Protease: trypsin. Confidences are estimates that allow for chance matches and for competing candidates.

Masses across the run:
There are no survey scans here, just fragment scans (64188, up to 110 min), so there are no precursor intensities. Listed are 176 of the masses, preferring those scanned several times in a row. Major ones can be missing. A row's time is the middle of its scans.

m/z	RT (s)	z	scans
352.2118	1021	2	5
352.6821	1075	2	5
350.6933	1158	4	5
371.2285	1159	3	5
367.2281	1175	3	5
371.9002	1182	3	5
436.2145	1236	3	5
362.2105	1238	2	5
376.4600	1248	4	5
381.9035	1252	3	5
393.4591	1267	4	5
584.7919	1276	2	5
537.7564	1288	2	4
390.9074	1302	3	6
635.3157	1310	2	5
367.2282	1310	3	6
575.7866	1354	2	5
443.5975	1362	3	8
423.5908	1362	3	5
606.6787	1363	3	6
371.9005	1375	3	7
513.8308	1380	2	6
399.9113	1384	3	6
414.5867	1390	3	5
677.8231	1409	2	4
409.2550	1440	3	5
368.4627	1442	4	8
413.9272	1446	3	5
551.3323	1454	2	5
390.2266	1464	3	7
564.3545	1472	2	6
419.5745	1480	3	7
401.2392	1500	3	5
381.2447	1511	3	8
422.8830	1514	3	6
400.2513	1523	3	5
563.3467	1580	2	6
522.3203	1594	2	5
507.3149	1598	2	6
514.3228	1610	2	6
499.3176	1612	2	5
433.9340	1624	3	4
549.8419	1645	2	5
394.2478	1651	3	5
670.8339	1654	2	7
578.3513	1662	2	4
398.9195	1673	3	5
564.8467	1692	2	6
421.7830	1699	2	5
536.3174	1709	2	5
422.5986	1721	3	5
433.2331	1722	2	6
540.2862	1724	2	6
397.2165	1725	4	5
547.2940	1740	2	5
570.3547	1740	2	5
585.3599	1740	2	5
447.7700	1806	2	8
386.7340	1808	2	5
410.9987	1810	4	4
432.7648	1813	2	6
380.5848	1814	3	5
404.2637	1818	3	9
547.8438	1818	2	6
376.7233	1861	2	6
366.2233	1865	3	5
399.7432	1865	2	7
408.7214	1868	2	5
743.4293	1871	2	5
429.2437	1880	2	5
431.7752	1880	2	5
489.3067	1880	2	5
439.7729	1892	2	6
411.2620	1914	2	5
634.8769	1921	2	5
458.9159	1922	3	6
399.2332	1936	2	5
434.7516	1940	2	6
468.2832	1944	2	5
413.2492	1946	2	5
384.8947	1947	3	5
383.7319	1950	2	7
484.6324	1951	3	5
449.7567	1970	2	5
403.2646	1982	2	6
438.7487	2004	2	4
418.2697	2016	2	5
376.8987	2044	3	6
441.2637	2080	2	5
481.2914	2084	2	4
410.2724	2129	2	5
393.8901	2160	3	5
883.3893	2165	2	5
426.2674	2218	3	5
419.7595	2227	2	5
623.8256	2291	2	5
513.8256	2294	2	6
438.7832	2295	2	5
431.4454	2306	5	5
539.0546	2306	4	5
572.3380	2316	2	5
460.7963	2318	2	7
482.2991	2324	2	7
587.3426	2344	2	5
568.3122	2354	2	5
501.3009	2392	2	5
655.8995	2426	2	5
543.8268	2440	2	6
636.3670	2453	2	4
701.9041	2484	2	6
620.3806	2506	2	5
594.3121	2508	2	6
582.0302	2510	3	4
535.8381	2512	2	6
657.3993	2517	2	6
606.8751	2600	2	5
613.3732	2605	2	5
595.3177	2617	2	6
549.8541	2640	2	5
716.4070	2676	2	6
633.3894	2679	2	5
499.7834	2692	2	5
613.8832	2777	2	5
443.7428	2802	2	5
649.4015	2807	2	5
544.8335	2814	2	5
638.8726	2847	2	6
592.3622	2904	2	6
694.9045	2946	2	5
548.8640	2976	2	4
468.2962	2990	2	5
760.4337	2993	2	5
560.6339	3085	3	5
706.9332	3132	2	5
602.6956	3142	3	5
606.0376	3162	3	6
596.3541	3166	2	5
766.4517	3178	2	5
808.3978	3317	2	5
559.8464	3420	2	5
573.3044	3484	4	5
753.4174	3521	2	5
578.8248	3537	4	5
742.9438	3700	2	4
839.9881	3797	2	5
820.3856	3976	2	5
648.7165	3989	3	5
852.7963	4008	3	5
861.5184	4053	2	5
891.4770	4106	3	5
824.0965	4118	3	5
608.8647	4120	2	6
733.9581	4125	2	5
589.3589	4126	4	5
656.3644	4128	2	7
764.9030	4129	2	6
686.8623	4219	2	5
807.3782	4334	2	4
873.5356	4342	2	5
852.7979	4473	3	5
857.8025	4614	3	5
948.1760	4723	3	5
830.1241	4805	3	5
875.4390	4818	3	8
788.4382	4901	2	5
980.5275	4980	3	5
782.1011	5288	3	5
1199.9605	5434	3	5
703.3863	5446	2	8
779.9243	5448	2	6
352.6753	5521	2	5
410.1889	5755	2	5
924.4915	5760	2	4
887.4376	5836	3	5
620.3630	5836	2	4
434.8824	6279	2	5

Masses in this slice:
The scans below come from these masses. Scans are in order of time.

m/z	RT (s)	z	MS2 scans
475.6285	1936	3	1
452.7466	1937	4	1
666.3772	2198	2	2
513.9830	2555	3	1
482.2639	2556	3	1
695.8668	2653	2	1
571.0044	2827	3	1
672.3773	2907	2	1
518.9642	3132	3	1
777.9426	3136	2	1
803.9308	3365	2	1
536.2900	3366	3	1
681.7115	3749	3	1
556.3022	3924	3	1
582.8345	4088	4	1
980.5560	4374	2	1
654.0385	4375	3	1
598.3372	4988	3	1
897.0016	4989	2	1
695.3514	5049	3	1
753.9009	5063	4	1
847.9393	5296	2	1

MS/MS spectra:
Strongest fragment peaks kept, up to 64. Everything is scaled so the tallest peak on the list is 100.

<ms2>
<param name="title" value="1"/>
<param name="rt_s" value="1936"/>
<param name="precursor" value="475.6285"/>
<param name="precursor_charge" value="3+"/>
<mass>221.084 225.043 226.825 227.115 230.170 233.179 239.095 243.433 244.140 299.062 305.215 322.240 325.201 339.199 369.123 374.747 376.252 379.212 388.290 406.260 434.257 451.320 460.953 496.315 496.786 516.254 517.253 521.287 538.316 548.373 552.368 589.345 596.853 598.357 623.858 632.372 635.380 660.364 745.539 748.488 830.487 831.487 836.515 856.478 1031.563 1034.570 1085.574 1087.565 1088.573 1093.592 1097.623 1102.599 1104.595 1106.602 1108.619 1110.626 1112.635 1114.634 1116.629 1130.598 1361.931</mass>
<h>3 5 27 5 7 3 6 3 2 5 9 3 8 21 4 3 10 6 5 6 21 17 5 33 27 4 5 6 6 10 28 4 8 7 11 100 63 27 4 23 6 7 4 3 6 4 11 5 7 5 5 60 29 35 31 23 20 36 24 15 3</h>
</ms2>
Likeliest peptide: (+304.21)-ESRPVTK(+304.21) - 65%
Peak annotations: y6^2+ 496.315, y2 552.368, b3-17 660.364, y4 748.488, b3^2+ 339.199, b1 434.257, y1 451.320, intact tag 305.215, b2 521.287, b4-17^2+ 379.212, a1 406.260, y4^2+ 374.747, b5-17 856.478

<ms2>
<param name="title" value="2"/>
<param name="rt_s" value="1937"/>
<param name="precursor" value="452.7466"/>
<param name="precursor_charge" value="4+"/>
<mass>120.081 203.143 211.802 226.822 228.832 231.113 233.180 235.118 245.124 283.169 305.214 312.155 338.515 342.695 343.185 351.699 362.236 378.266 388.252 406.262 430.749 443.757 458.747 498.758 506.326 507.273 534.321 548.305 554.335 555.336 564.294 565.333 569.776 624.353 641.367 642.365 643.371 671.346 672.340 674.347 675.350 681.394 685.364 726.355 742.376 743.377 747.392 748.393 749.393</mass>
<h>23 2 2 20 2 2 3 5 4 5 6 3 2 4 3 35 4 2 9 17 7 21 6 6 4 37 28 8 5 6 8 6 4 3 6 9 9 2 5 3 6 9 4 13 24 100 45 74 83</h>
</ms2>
Likeliest peptide: (+304.21)-TQFNPVDHPHRR - 99%
Peak annotations: y8^2+ 507.273, y5^2+ 351.699, b2 534.321, immonium F 120.081, b1 406.262, b3 681.394, y4-17 548.305, y9^2+ 564.294, y8-17^2+ 498.758, intact tag 305.214, y4 565.333, y7^2+ 458.747, y4^2+ 283.169, a2 506.326, y5-17 685.364, y5-17^2+ 343.185, internal-PVD 312.155, a1 378.266, y8^3+ 338.515

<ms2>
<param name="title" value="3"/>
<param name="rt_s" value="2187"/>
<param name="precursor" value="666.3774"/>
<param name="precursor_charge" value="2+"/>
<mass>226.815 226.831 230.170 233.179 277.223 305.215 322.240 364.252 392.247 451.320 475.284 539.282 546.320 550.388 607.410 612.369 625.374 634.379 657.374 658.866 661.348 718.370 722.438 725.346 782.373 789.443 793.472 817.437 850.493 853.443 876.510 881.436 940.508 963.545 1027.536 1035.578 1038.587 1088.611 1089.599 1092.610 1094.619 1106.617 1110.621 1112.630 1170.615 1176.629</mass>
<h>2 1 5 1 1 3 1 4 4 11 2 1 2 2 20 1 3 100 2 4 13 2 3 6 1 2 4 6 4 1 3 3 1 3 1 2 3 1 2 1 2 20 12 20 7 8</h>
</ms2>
Likeliest peptide: (+304.21)-SM(+15.99)ADGVK(+304.21) - 99%
Peak annotations: precursor-64^2+ 634.379, y3 607.410, b4-64 661.348, y1 451.320, b6-64 817.437, b4 725.346, b1 392.247, y5 793.472, a1 364.252, y4 722.438, y6-64 876.510, b6 881.436, intact tag 305.215, b5-64 718.370, b3-64 546.320, y2 550.388, b2-64 475.284, precursor-18^2+ 657.374, b5 782.373, b2 539.282, a6 853.443, y6 940.508

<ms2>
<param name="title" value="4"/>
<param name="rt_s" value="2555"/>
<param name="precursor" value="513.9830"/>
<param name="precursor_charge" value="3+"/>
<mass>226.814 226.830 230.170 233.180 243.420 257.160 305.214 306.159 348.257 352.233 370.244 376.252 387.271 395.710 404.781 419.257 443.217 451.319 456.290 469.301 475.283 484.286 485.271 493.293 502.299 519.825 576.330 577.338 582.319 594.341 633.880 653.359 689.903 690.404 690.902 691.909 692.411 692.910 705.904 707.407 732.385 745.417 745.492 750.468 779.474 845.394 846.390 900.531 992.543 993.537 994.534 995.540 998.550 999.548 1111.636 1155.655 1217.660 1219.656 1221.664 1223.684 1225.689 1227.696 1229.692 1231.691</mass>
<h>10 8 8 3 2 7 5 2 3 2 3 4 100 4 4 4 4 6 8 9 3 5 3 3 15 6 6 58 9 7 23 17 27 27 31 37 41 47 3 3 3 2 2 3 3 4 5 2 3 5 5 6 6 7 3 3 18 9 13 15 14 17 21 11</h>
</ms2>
Likeliest peptide: (+304.21)-AK(+304.21)ETN(+0.98)LVR - 99%
Peak annotations: y3 387.271, b5^2+ 577.338, b6^2+ 633.880, y4 502.299, b3^2+ 469.301, y2-17 257.160, b4^2+ 519.825, intact tag 305.214, y4-18 484.286, b2^2+ 404.781, b1 376.252, y3-17 370.244, y6 732.385, y4-17 485.271, a1 348.257

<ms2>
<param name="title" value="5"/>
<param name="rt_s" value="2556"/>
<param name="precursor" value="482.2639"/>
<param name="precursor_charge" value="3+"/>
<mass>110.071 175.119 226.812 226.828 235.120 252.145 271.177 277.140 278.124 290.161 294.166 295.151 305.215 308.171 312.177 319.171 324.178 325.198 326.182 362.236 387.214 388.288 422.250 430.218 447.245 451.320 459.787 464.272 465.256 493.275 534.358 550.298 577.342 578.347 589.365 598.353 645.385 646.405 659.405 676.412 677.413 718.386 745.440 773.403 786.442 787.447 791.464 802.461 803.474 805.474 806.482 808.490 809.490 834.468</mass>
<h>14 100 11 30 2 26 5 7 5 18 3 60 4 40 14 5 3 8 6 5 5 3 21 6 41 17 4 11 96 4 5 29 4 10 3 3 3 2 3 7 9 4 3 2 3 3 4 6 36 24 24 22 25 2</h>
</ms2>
Likeliest peptide: (+304.21)-GMGPAEM(+15.99)K(+304.21) - 90%
Peak annotations: b3 550.298, y1 451.320, y2-64 534.358, b1 362.236, b5 718.386, intact tag 305.215, b2 493.275, y2 598.353

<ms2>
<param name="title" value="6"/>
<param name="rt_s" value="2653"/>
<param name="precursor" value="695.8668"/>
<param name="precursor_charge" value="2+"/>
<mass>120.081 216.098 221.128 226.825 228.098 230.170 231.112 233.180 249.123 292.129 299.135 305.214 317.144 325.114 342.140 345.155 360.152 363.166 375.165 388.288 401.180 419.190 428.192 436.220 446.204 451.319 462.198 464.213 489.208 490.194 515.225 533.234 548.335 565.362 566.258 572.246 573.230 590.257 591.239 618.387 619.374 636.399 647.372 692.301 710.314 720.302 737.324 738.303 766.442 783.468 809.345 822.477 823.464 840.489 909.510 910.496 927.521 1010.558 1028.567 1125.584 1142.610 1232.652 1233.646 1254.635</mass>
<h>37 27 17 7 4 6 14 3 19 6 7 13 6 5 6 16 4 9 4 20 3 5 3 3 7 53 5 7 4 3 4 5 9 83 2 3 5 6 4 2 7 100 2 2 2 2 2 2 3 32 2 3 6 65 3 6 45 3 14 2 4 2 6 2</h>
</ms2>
Likeliest peptide: FTNTSGFANK(+304.21) - 99%
Peak annotations: y3 636.399, y2 565.362, y5 840.489, y1 451.319, y6 927.521, immonium F 120.081, y4 783.468, internal-TN 216.098, b2 249.123, a2 221.128, b3-18 345.155, y7 1028.567, b2-18 231.112, intact tag 305.214, b3 363.166, y2-17 548.335, b4-18 446.204, y3-17 619.374, internal-TNT-18 299.135, b4 464.213, internal-SGF 292.129, y6-17 910.496, y5-17 823.464, b6-18 590.257, internal-TNT 317.144, b5-18 533.234, b6-17 591.239, y8 1142.610, internal-NTSG 360.152, y4-17 766.442, a4 436.220, y7-18 1010.558, y6-18 909.510, y3-18 618.387, y8-17 1125.584, b7-18 737.324, b7-17 738.303, b8-17 809.345

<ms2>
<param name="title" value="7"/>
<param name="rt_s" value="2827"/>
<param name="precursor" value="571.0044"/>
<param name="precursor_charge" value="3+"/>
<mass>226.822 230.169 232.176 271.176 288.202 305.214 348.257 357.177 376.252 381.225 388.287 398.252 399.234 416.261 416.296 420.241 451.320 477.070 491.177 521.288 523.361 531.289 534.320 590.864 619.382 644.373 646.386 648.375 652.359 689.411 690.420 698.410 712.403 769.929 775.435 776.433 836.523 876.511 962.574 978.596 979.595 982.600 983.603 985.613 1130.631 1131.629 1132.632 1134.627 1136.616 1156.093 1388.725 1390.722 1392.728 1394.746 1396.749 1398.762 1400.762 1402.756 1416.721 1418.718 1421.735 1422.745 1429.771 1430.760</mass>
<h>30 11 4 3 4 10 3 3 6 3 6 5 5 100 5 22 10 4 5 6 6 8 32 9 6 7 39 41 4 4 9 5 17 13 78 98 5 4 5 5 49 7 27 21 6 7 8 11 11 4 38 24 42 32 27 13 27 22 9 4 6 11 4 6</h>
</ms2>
Likeliest peptide: (+304.21)-DTNK(+304.21)IDQIR - 99%
Peak annotations: y3 416.261, b6^2+ 648.375, y8^2+ 646.386, b4^2+ 534.320, b1 420.241, b7^2+ 712.403, intact tag 305.214, b5^2+ 590.864, y4 531.289, y5 644.373, b2 521.288, y3-18 398.252, y3-17 399.234, y2 288.202, y2-17 271.176, internal-IDQ 357.177

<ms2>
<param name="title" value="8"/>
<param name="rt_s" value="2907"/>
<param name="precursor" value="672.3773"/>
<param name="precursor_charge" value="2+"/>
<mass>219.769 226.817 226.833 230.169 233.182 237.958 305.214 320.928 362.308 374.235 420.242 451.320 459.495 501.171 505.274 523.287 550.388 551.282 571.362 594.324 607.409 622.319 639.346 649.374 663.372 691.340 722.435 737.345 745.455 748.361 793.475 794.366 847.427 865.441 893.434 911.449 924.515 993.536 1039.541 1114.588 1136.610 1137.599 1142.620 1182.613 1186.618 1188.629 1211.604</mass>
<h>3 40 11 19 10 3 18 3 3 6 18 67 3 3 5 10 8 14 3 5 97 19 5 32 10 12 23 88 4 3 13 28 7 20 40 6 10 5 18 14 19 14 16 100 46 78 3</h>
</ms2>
Relative to scan 3, this peptide measures about 12.00 Da heavier. Recurring here: scan 3's y1, y2, y3, y4 and y5. Moved by the same mass: scan 3's b2 to 551.282, b4 to 737.345, b5 to 794.366, b6 to 893.434.
Likeliest peptide: (+304.21)-S(+27.99)MADGVK(+304.21) - 90%
Peak annotations: y3 607.409, b4 737.345, y1 451.320, b6 893.434, b5 794.366, y4 722.435, a6 865.441, b3 622.319, b1 420.242, intact tag 305.214, b2 551.282, y5 793.475, y6 924.515, precursor-18^2+ 663.372, a2 523.287, y2 550.388, a3 594.324

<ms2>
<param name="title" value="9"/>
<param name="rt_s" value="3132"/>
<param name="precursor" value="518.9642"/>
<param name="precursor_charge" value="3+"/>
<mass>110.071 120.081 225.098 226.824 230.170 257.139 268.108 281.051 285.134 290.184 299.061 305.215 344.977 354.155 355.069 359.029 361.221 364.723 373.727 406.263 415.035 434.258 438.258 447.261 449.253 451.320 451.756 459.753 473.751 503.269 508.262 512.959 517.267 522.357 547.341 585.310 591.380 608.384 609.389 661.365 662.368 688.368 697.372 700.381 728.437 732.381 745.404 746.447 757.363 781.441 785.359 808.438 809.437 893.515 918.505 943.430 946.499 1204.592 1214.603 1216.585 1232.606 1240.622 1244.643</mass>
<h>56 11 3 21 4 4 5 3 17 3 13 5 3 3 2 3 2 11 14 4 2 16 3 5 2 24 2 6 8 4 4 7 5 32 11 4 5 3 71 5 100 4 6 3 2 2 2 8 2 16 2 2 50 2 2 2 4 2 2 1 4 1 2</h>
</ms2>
Likeliest peptide: (+304.21)-EIDFHSAK(+304.21) - 99%
Peak annotations: b3 662.368, y3 609.389, immonium H 110.071, b4 809.437, y2 522.357, y1 451.320, internal-FH 285.134, a4 781.441, b1 434.258, y4^2+ 373.727, y4-18^2+ 364.723, immonium F 120.081, b2 547.341, y4 746.447, b5^2+ 473.751, precursor-18^3+ 512.959, intact tag 305.215, b6^2+ 517.267, y3-18 591.380, y5^2+ 447.261, b6-18^2+ 508.262, internal-FH-28 257.139, a1 406.263, b5 946.499, internal-HS 225.098, y5-18^2+ 438.258, y4-18 728.437, y5 893.515, a5 918.505

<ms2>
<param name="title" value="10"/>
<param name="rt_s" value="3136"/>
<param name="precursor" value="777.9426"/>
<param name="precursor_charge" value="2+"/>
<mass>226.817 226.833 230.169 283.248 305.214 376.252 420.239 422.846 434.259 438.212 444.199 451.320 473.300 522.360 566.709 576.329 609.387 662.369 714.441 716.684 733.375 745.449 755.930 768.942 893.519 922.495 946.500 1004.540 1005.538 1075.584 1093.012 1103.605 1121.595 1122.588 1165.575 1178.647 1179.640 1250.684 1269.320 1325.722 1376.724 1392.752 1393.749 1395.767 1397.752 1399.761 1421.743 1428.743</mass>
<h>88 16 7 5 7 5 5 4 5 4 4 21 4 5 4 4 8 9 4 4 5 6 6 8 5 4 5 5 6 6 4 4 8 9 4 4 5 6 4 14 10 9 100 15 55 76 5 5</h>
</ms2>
The same neutral mass as scan 9, in a different charge state and at about the same time. Shared peaks include scan 9's b1, b3, b5, y1, y2, y3 and y5.
Likeliest peptide: (+304.21)-EIDFHSAK(+304.21) - 90%
Peak annotations: y1 451.320, b3 662.369, precursor-18^2+ 768.942, y3 609.387, intact tag 305.214, y5 893.519, y2 522.360, b5 946.500, b1 434.259, y7-18 1103.605

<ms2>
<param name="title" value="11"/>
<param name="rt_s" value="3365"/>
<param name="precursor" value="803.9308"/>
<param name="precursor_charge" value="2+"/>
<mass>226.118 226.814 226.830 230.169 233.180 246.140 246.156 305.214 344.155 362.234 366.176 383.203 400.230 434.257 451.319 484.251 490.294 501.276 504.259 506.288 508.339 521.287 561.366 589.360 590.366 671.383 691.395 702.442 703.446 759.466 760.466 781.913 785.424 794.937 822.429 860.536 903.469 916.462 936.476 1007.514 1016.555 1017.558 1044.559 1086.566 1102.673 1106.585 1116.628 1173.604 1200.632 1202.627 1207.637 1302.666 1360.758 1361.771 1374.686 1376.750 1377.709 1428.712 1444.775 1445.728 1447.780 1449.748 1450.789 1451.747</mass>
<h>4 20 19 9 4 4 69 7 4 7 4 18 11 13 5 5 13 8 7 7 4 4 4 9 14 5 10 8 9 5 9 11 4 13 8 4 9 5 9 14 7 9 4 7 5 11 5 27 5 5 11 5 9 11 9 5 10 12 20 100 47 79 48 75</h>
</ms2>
Likeliest peptide: (+304.21)-ESGLMNAVTPQR - 99%
Peak annotations: y11 1173.604, y3-17 383.203, b7 1007.514, b1 434.257, b8 1106.585, y3 400.230, b9 1207.637, b4 691.395, b6 936.476, y4 501.276, b5 822.429, intact tag 305.214, y10 1086.566, y8 916.462, y6 671.383, y4-17 484.251, b2 521.287, y7 785.424

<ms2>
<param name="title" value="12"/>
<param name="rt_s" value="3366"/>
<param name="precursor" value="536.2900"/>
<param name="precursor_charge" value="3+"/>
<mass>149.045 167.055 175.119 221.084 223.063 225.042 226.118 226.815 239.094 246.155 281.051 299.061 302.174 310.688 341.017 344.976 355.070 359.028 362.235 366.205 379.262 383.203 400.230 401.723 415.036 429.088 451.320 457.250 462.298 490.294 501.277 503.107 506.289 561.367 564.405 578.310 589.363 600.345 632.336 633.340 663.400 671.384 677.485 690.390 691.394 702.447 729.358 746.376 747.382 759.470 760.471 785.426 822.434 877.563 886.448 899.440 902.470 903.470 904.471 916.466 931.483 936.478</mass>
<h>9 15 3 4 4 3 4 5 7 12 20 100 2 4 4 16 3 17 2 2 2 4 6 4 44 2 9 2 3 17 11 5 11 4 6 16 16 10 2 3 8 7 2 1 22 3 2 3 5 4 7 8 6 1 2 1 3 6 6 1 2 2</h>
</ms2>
Same neutral mass as scan 11, in a different charge state and at about the same time. The peaks in common include that scan's b4, b5, b6, y3, y4, y6, y7 and y8.
Likeliest peptide: (+304.21)-ESGLMNAVTPQR - 99%
Peak annotations: b4 691.394, b3 578.310, y4 501.277, y5 600.345, y7 785.426, a4 663.400, y6 671.384, y3 400.230, b5 822.434, y3-17 383.203, y1 175.119, b6 936.478, y8 916.466, y8-17 899.440
Likely also present: (+304.21)-GQVIGVNSAIDAR/3 at m/z 535.31, with y2 246.155, b2 490.294, b3 589.363, y6 632.336, b4 702.447, y7 746.376, b5 759.470, y9 902.470

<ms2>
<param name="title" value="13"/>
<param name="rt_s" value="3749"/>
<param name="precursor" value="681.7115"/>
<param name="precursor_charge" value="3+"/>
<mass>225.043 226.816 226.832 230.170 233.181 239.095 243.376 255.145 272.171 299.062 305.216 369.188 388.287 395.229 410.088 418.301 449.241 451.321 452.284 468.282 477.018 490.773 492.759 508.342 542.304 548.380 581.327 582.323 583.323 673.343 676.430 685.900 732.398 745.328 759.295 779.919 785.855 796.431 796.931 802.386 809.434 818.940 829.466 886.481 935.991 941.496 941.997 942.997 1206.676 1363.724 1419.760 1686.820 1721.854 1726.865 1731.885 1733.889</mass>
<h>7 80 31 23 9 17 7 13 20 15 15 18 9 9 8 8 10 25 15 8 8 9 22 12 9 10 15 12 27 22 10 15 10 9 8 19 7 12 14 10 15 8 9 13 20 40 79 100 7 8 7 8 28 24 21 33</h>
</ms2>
Likeliest peptide: (+304.21)-FEVEK(+304.21)EMGVNPR - 99%
Peak annotations: y6 673.343, y2 272.171, b8^2+ 779.919, y3-17 369.188, b2 581.327, intact tag 305.216, b1 452.284, b4 809.434, b6^2+ 685.900, y11^2+ isotope 796.931, y2-17 255.145, b10^2+ 886.481, y11^2+ 796.431, y7 802.386, y5 542.304, b9^2+ 829.466, y9 1363.724

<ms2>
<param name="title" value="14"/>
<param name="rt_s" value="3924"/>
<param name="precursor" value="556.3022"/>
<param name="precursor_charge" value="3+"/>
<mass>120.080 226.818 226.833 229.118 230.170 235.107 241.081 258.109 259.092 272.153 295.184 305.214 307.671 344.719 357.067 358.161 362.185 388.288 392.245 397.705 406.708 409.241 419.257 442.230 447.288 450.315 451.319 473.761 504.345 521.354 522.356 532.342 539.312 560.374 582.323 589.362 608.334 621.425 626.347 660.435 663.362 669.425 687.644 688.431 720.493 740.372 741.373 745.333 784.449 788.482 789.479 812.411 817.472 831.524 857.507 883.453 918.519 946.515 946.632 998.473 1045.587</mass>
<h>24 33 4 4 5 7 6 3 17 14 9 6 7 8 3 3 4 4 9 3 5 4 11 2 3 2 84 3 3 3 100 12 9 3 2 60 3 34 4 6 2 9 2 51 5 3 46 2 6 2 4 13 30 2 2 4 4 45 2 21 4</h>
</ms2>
Likeliest peptide: (+304.21)-SFSDAADFAK(+304.21) - 99%
Peak annotations: y2 522.356, y1 451.319, b4 741.373, immonium F 120.080, b7 998.473, b5 812.411, y3 669.425, b1 392.245, b2 539.312, internal-FS 235.107, intact tag 305.214, y4 784.449, b3 626.347, b6 883.453, y2-18 504.345, b3-18 608.334, internal-DAA 258.109
Likely also present: (+304.21)-NLGVEEVVAK(+304.21)/3 at m/z 556.01, with b2 532.342, b3 589.362, y3 621.425, b4 688.431, y4 720.493, b5 817.472, b6 946.515, b7 1045.587

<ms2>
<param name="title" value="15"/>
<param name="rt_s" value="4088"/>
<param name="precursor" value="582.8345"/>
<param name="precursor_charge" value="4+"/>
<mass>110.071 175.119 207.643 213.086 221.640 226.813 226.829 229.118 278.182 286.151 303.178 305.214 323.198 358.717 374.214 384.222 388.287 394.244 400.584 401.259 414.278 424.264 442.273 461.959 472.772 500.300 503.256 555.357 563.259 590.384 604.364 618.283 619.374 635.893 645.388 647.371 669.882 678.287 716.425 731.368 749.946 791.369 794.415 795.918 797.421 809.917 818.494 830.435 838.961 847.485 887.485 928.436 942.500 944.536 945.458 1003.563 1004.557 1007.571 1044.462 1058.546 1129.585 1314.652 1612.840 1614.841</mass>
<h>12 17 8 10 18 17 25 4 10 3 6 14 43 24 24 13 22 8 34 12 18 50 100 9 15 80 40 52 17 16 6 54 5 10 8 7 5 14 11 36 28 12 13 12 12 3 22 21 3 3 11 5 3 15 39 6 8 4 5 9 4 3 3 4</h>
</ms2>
Likeliest peptide: (+304.21)-HLPDK(+304.21)AIDVIDEAGAR - 99%
Peak annotations: b1 442.273, b8^3+ 500.300, y6 618.283, b2 555.357, b6^3+ 424.264, y5 503.256, y9 945.458, y7 731.368, b5^3+ 400.584, b8^2+ 749.946, y4 374.214, y8 830.435, a1 414.278, b1^2+ 221.640, y1 175.119, internal-PDK(+304.21)AID 944.536, intact tag 305.214, b4^2+ 384.222, immonium H 110.071, internal-PDK(+304.21)A 716.425, y14^2+ 887.485, b2^2+ 278.182, internal-PD 213.086, b6^2+ 635.893, b7^3+ 461.959, y10 1058.546, internal-PDK(+304.21) 645.388, y3 303.178, internal-DK(+304.21)A 619.374, y9-17 928.436, internal-ID 229.118, y11 1129.585, y3-17 286.151, y13^2+ 838.961

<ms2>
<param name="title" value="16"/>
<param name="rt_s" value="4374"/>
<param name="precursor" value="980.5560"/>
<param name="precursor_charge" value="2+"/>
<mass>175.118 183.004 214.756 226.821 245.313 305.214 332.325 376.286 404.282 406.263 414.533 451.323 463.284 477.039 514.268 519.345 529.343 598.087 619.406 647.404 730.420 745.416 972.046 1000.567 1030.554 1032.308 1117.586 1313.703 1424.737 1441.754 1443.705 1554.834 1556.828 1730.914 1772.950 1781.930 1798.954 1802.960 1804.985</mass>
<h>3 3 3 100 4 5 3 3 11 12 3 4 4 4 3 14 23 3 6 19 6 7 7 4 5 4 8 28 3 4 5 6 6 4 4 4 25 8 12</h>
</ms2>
Likeliest peptide: (+304.21)-TLQPVSGSEIDLQLR - 99%
Peak annotations: y12 1313.703, y4 529.343, b3 647.404, b2 519.345, b1 406.263, y10 1117.586, precursor-17^2+ 972.046, y14 1554.834, a3 619.406, intact tag 305.214, y9 1030.554, y13 1441.754, y13-17 1424.737, y1 175.118

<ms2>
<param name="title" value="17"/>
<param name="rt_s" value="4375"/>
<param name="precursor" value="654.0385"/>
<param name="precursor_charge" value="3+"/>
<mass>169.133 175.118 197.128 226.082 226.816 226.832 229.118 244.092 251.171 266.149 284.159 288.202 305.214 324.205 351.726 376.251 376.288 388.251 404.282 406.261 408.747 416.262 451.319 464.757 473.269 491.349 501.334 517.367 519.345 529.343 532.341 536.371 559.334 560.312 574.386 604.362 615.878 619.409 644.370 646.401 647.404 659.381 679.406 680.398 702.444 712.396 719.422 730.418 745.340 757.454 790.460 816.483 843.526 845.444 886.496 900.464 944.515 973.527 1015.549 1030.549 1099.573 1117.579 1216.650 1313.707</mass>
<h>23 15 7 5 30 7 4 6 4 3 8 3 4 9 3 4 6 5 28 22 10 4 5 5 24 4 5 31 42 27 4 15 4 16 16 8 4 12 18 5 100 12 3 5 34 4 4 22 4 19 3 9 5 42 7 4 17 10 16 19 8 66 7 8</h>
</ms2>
The same neutral mass as scan 16, at another charge and at about the same time. The peaks in common include that scan's b1, b2, b3, y1, y4, y9, y10 and y12.
Likeliest peptide: (+304.21)-TLQPVSGSEIDLQLR - 99%
Peak annotations: b3 647.404, y10 1117.579, b2 519.345, y4 529.343, internal-PV-28 169.133, b1 406.261, y6 757.454, y9 1030.549, y5 644.370, y1 175.118, a3 619.409, y8 973.527, y10-18 1099.573, y12 1313.707, internal-PVS 284.159, y11 1216.650, internal-PV 197.128, y7 886.496, b5 843.526, b2-18 501.334, internal-ID 229.118, a2 491.349, intact tag 305.214, y3 416.262, internal-PVS-18 266.149, y2 288.202
Likely also present: (+304.21)-VIGQNEAVDAVSNAIR/3 at m/z 654.03, with b2 517.367, y5 560.312, b3 574.386, y6 659.381, b4 702.444, y7 730.418, b5 816.483, y8 845.444, y9 944.515, y10 1015.549

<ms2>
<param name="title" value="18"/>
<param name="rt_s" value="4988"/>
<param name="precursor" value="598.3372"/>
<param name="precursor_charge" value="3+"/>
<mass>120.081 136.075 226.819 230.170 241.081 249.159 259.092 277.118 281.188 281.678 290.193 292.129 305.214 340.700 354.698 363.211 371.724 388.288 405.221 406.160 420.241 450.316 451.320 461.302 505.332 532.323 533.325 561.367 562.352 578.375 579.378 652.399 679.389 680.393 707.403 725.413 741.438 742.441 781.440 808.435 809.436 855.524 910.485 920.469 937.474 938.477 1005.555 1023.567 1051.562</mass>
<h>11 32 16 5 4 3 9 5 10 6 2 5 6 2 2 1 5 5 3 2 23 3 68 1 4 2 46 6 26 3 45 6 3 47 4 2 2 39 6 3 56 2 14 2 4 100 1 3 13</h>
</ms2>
Likeliest peptide: (+304.21)-DIFEEIYQK(+304.21) - 99%
Peak annotations: b5 938.477, y1 451.320, b4 809.436, b3 680.393, b2 533.325, y2 579.378, y3 742.441, immonium Y 136.075, y2-17 562.352, b1 420.241, a5 910.485, b6 1051.562, immonium F 120.081, internal-EE 259.092, y2-18 561.367, a4 781.440, a3 652.399, intact tag 305.214, y2-17^2+ 281.678, internal-YQ 292.129, internal-FE 277.118, y3^2+ 371.724, internal-EE-18 241.081, a2 505.332, a6 1023.567, y4 855.524, y3-17 725.413, y2^2+ 290.193, internal-FEE 406.160, b5-18 920.469, y3-17^2+ 363.211

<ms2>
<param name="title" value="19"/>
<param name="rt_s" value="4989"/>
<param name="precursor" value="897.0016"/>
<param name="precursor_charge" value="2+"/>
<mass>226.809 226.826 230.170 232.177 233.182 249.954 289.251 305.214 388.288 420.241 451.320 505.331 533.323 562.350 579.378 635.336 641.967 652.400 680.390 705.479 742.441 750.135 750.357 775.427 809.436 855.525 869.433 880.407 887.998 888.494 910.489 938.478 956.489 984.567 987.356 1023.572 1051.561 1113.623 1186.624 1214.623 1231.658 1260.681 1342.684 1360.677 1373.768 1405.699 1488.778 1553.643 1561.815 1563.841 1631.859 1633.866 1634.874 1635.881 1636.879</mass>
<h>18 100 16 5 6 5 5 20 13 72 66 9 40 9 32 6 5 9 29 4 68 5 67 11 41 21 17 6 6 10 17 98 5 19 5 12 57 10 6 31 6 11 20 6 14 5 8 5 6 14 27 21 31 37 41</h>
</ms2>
The same neutral mass as scan 18, in a different charge state and at about the same time. Recurring here: that scan's b3, b4, b5, b6, y1, y2, y3 and y4.
Likeliest peptide: (+304.21)-DIFEEIYQK(+304.21) - 99%
Peak annotations: b5 938.478, b1 420.241, y3 742.441, y1 451.320, b6 1051.561, b4 809.436, b2 533.323, y2 579.378, b7 1214.623, b3 680.390, y4 855.525, b8 1342.684, intact tag 305.214, y5 984.567, a5 910.489, y8 1373.768, a6 1023.572, y7 1260.681, precursor-17^2+ 888.494, y2-17 562.350, a2 505.331, a3 652.400, a7 1186.624, precursor-18^2+ 887.998

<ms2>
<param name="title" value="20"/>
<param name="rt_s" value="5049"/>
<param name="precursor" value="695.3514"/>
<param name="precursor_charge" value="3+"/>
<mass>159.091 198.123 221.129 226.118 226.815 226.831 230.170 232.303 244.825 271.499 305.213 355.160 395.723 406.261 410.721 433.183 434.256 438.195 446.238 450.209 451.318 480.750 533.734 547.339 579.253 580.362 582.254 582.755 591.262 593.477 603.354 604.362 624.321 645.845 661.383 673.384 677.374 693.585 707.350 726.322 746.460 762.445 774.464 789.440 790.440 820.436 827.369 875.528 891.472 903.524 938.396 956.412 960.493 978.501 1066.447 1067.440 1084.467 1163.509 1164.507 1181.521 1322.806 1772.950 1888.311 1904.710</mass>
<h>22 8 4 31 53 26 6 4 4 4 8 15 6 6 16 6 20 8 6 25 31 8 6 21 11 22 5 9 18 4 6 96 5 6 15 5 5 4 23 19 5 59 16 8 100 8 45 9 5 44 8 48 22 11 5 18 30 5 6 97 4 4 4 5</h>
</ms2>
Likeliest peptide: (+304.21)-ELGWLPQETFESGMR - 99%
Peak annotations: b4 790.440, y10 1181.521, b3 604.362, a4 762.445, y8 956.412, y7 827.369, b5 903.524, internal-PQ 226.118, y9 1084.467, y4 450.209, immonium W 159.091, b2 547.339, b1 434.256, y6 726.322, y9-17 1067.440, y10^2+ 591.262, internal-PQE 355.160, y5 579.253, a5 875.528, y10-17^2+ 582.755, y8-18 938.396, internal-PQ-28 198.123, intact tag 305.213, a1 406.261, y9-18^2+ 533.734, y4-17 433.183, y10-18 isotope 1164.507, y10-18^2+ 582.254, y10-18 1163.509

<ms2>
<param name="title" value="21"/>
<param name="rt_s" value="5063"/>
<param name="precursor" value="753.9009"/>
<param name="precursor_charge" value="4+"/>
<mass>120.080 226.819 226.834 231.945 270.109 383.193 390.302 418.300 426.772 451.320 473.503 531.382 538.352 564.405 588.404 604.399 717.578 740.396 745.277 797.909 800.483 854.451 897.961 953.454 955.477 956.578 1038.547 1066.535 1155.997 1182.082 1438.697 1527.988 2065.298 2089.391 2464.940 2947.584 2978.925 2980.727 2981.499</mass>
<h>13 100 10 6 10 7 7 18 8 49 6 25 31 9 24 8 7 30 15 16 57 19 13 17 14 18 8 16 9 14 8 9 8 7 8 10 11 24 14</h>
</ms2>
Likeliest peptide: (+304.21)-LLGPDVGFDSIN(+0.98)DRPMAEELSK(+304.21) - 98%
Peak annotations: b5 800.483, y1 451.320, y2 538.352, y10^2+ 740.396, b2 531.382, b3 588.404, y12^2+ 854.451, b1 418.300, b7 956.578, y11^2+ 797.909, y14^2+ 955.477, y13^2+ 897.961, immonium F 120.080, internal-GPD 270.109, internal-LGPD 383.193, a1 390.302

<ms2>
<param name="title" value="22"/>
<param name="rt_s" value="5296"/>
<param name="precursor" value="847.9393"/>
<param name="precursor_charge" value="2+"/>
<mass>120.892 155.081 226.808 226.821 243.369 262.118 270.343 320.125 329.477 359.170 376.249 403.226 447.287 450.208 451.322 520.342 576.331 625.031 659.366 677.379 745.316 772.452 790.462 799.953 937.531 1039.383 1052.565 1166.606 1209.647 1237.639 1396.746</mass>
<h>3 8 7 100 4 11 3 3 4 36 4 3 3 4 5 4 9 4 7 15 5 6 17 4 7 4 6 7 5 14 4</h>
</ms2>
Likeliest peptide: (+304.21)-AAETIFN(+0.98)GGAVPGW - 99%
Peak annotations: y3 359.170, b5 790.462, b4 677.379, b10 1237.639, y2 262.118, b3 576.331, internal-PG 155.081, b4-18 659.366, b9 1166.606, b6 937.531, b5-18 772.452, b7 1052.565, a10 1209.647, b1 376.249, internal-FN(+0.98)G 320.125, b2 447.287

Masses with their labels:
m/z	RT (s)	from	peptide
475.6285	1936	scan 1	(+304.21)-ESRPVTK(+304.21) (uncertain)
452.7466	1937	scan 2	(+304.21)-TQFNPVDHPHRR
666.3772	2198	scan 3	(+304.21)-SM(+15.99)ADGVK(+304.21)
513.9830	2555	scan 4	(+304.21)-AK(+304.21)ETN(+0.98)LVR
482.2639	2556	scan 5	(+304.21)-GMGPAEM(+15.99)K(+304.21)
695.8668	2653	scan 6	FTNTSGFANK(+304.21)
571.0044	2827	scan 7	(+304.21)-DTNK(+304.21)IDQIR
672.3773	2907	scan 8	(+304.21)-S(+27.99)MADGVK(+304.21)
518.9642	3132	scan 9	(+304.21)-EIDFHSAK(+304.21)
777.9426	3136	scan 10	(+304.21)-EIDFHSAK(+304.21)
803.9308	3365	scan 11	(+304.21)-ESGLMNAVTPQR
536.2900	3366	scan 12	(+304.21)-ESGLMNAVTPQR
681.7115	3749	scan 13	(+304.21)-FEVEK(+304.21)EMGVNPR
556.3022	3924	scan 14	(+304.21)-SFSDAADFAK(+304.21)
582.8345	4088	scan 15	(+304.21)-HLPDK(+304.21)AIDVIDEAGAR
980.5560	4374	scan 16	(+304.21)-TLQPVSGSEIDLQLR
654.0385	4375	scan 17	(+304.21)-TLQPVSGSEIDLQLR
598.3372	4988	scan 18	(+304.21)-DIFEEIYQK(+304.21)
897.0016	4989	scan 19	(+304.21)-DIFEEIYQK(+304.21)
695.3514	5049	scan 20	(+304.21)-ELGWLPQETFESGMR
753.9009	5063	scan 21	(+304.21)-LLGPDVGFDSIN(+0.98)DRPMAEELSK(+304.21)
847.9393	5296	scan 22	(+304.21)-AAETIFN(+0.98)GGAVPGW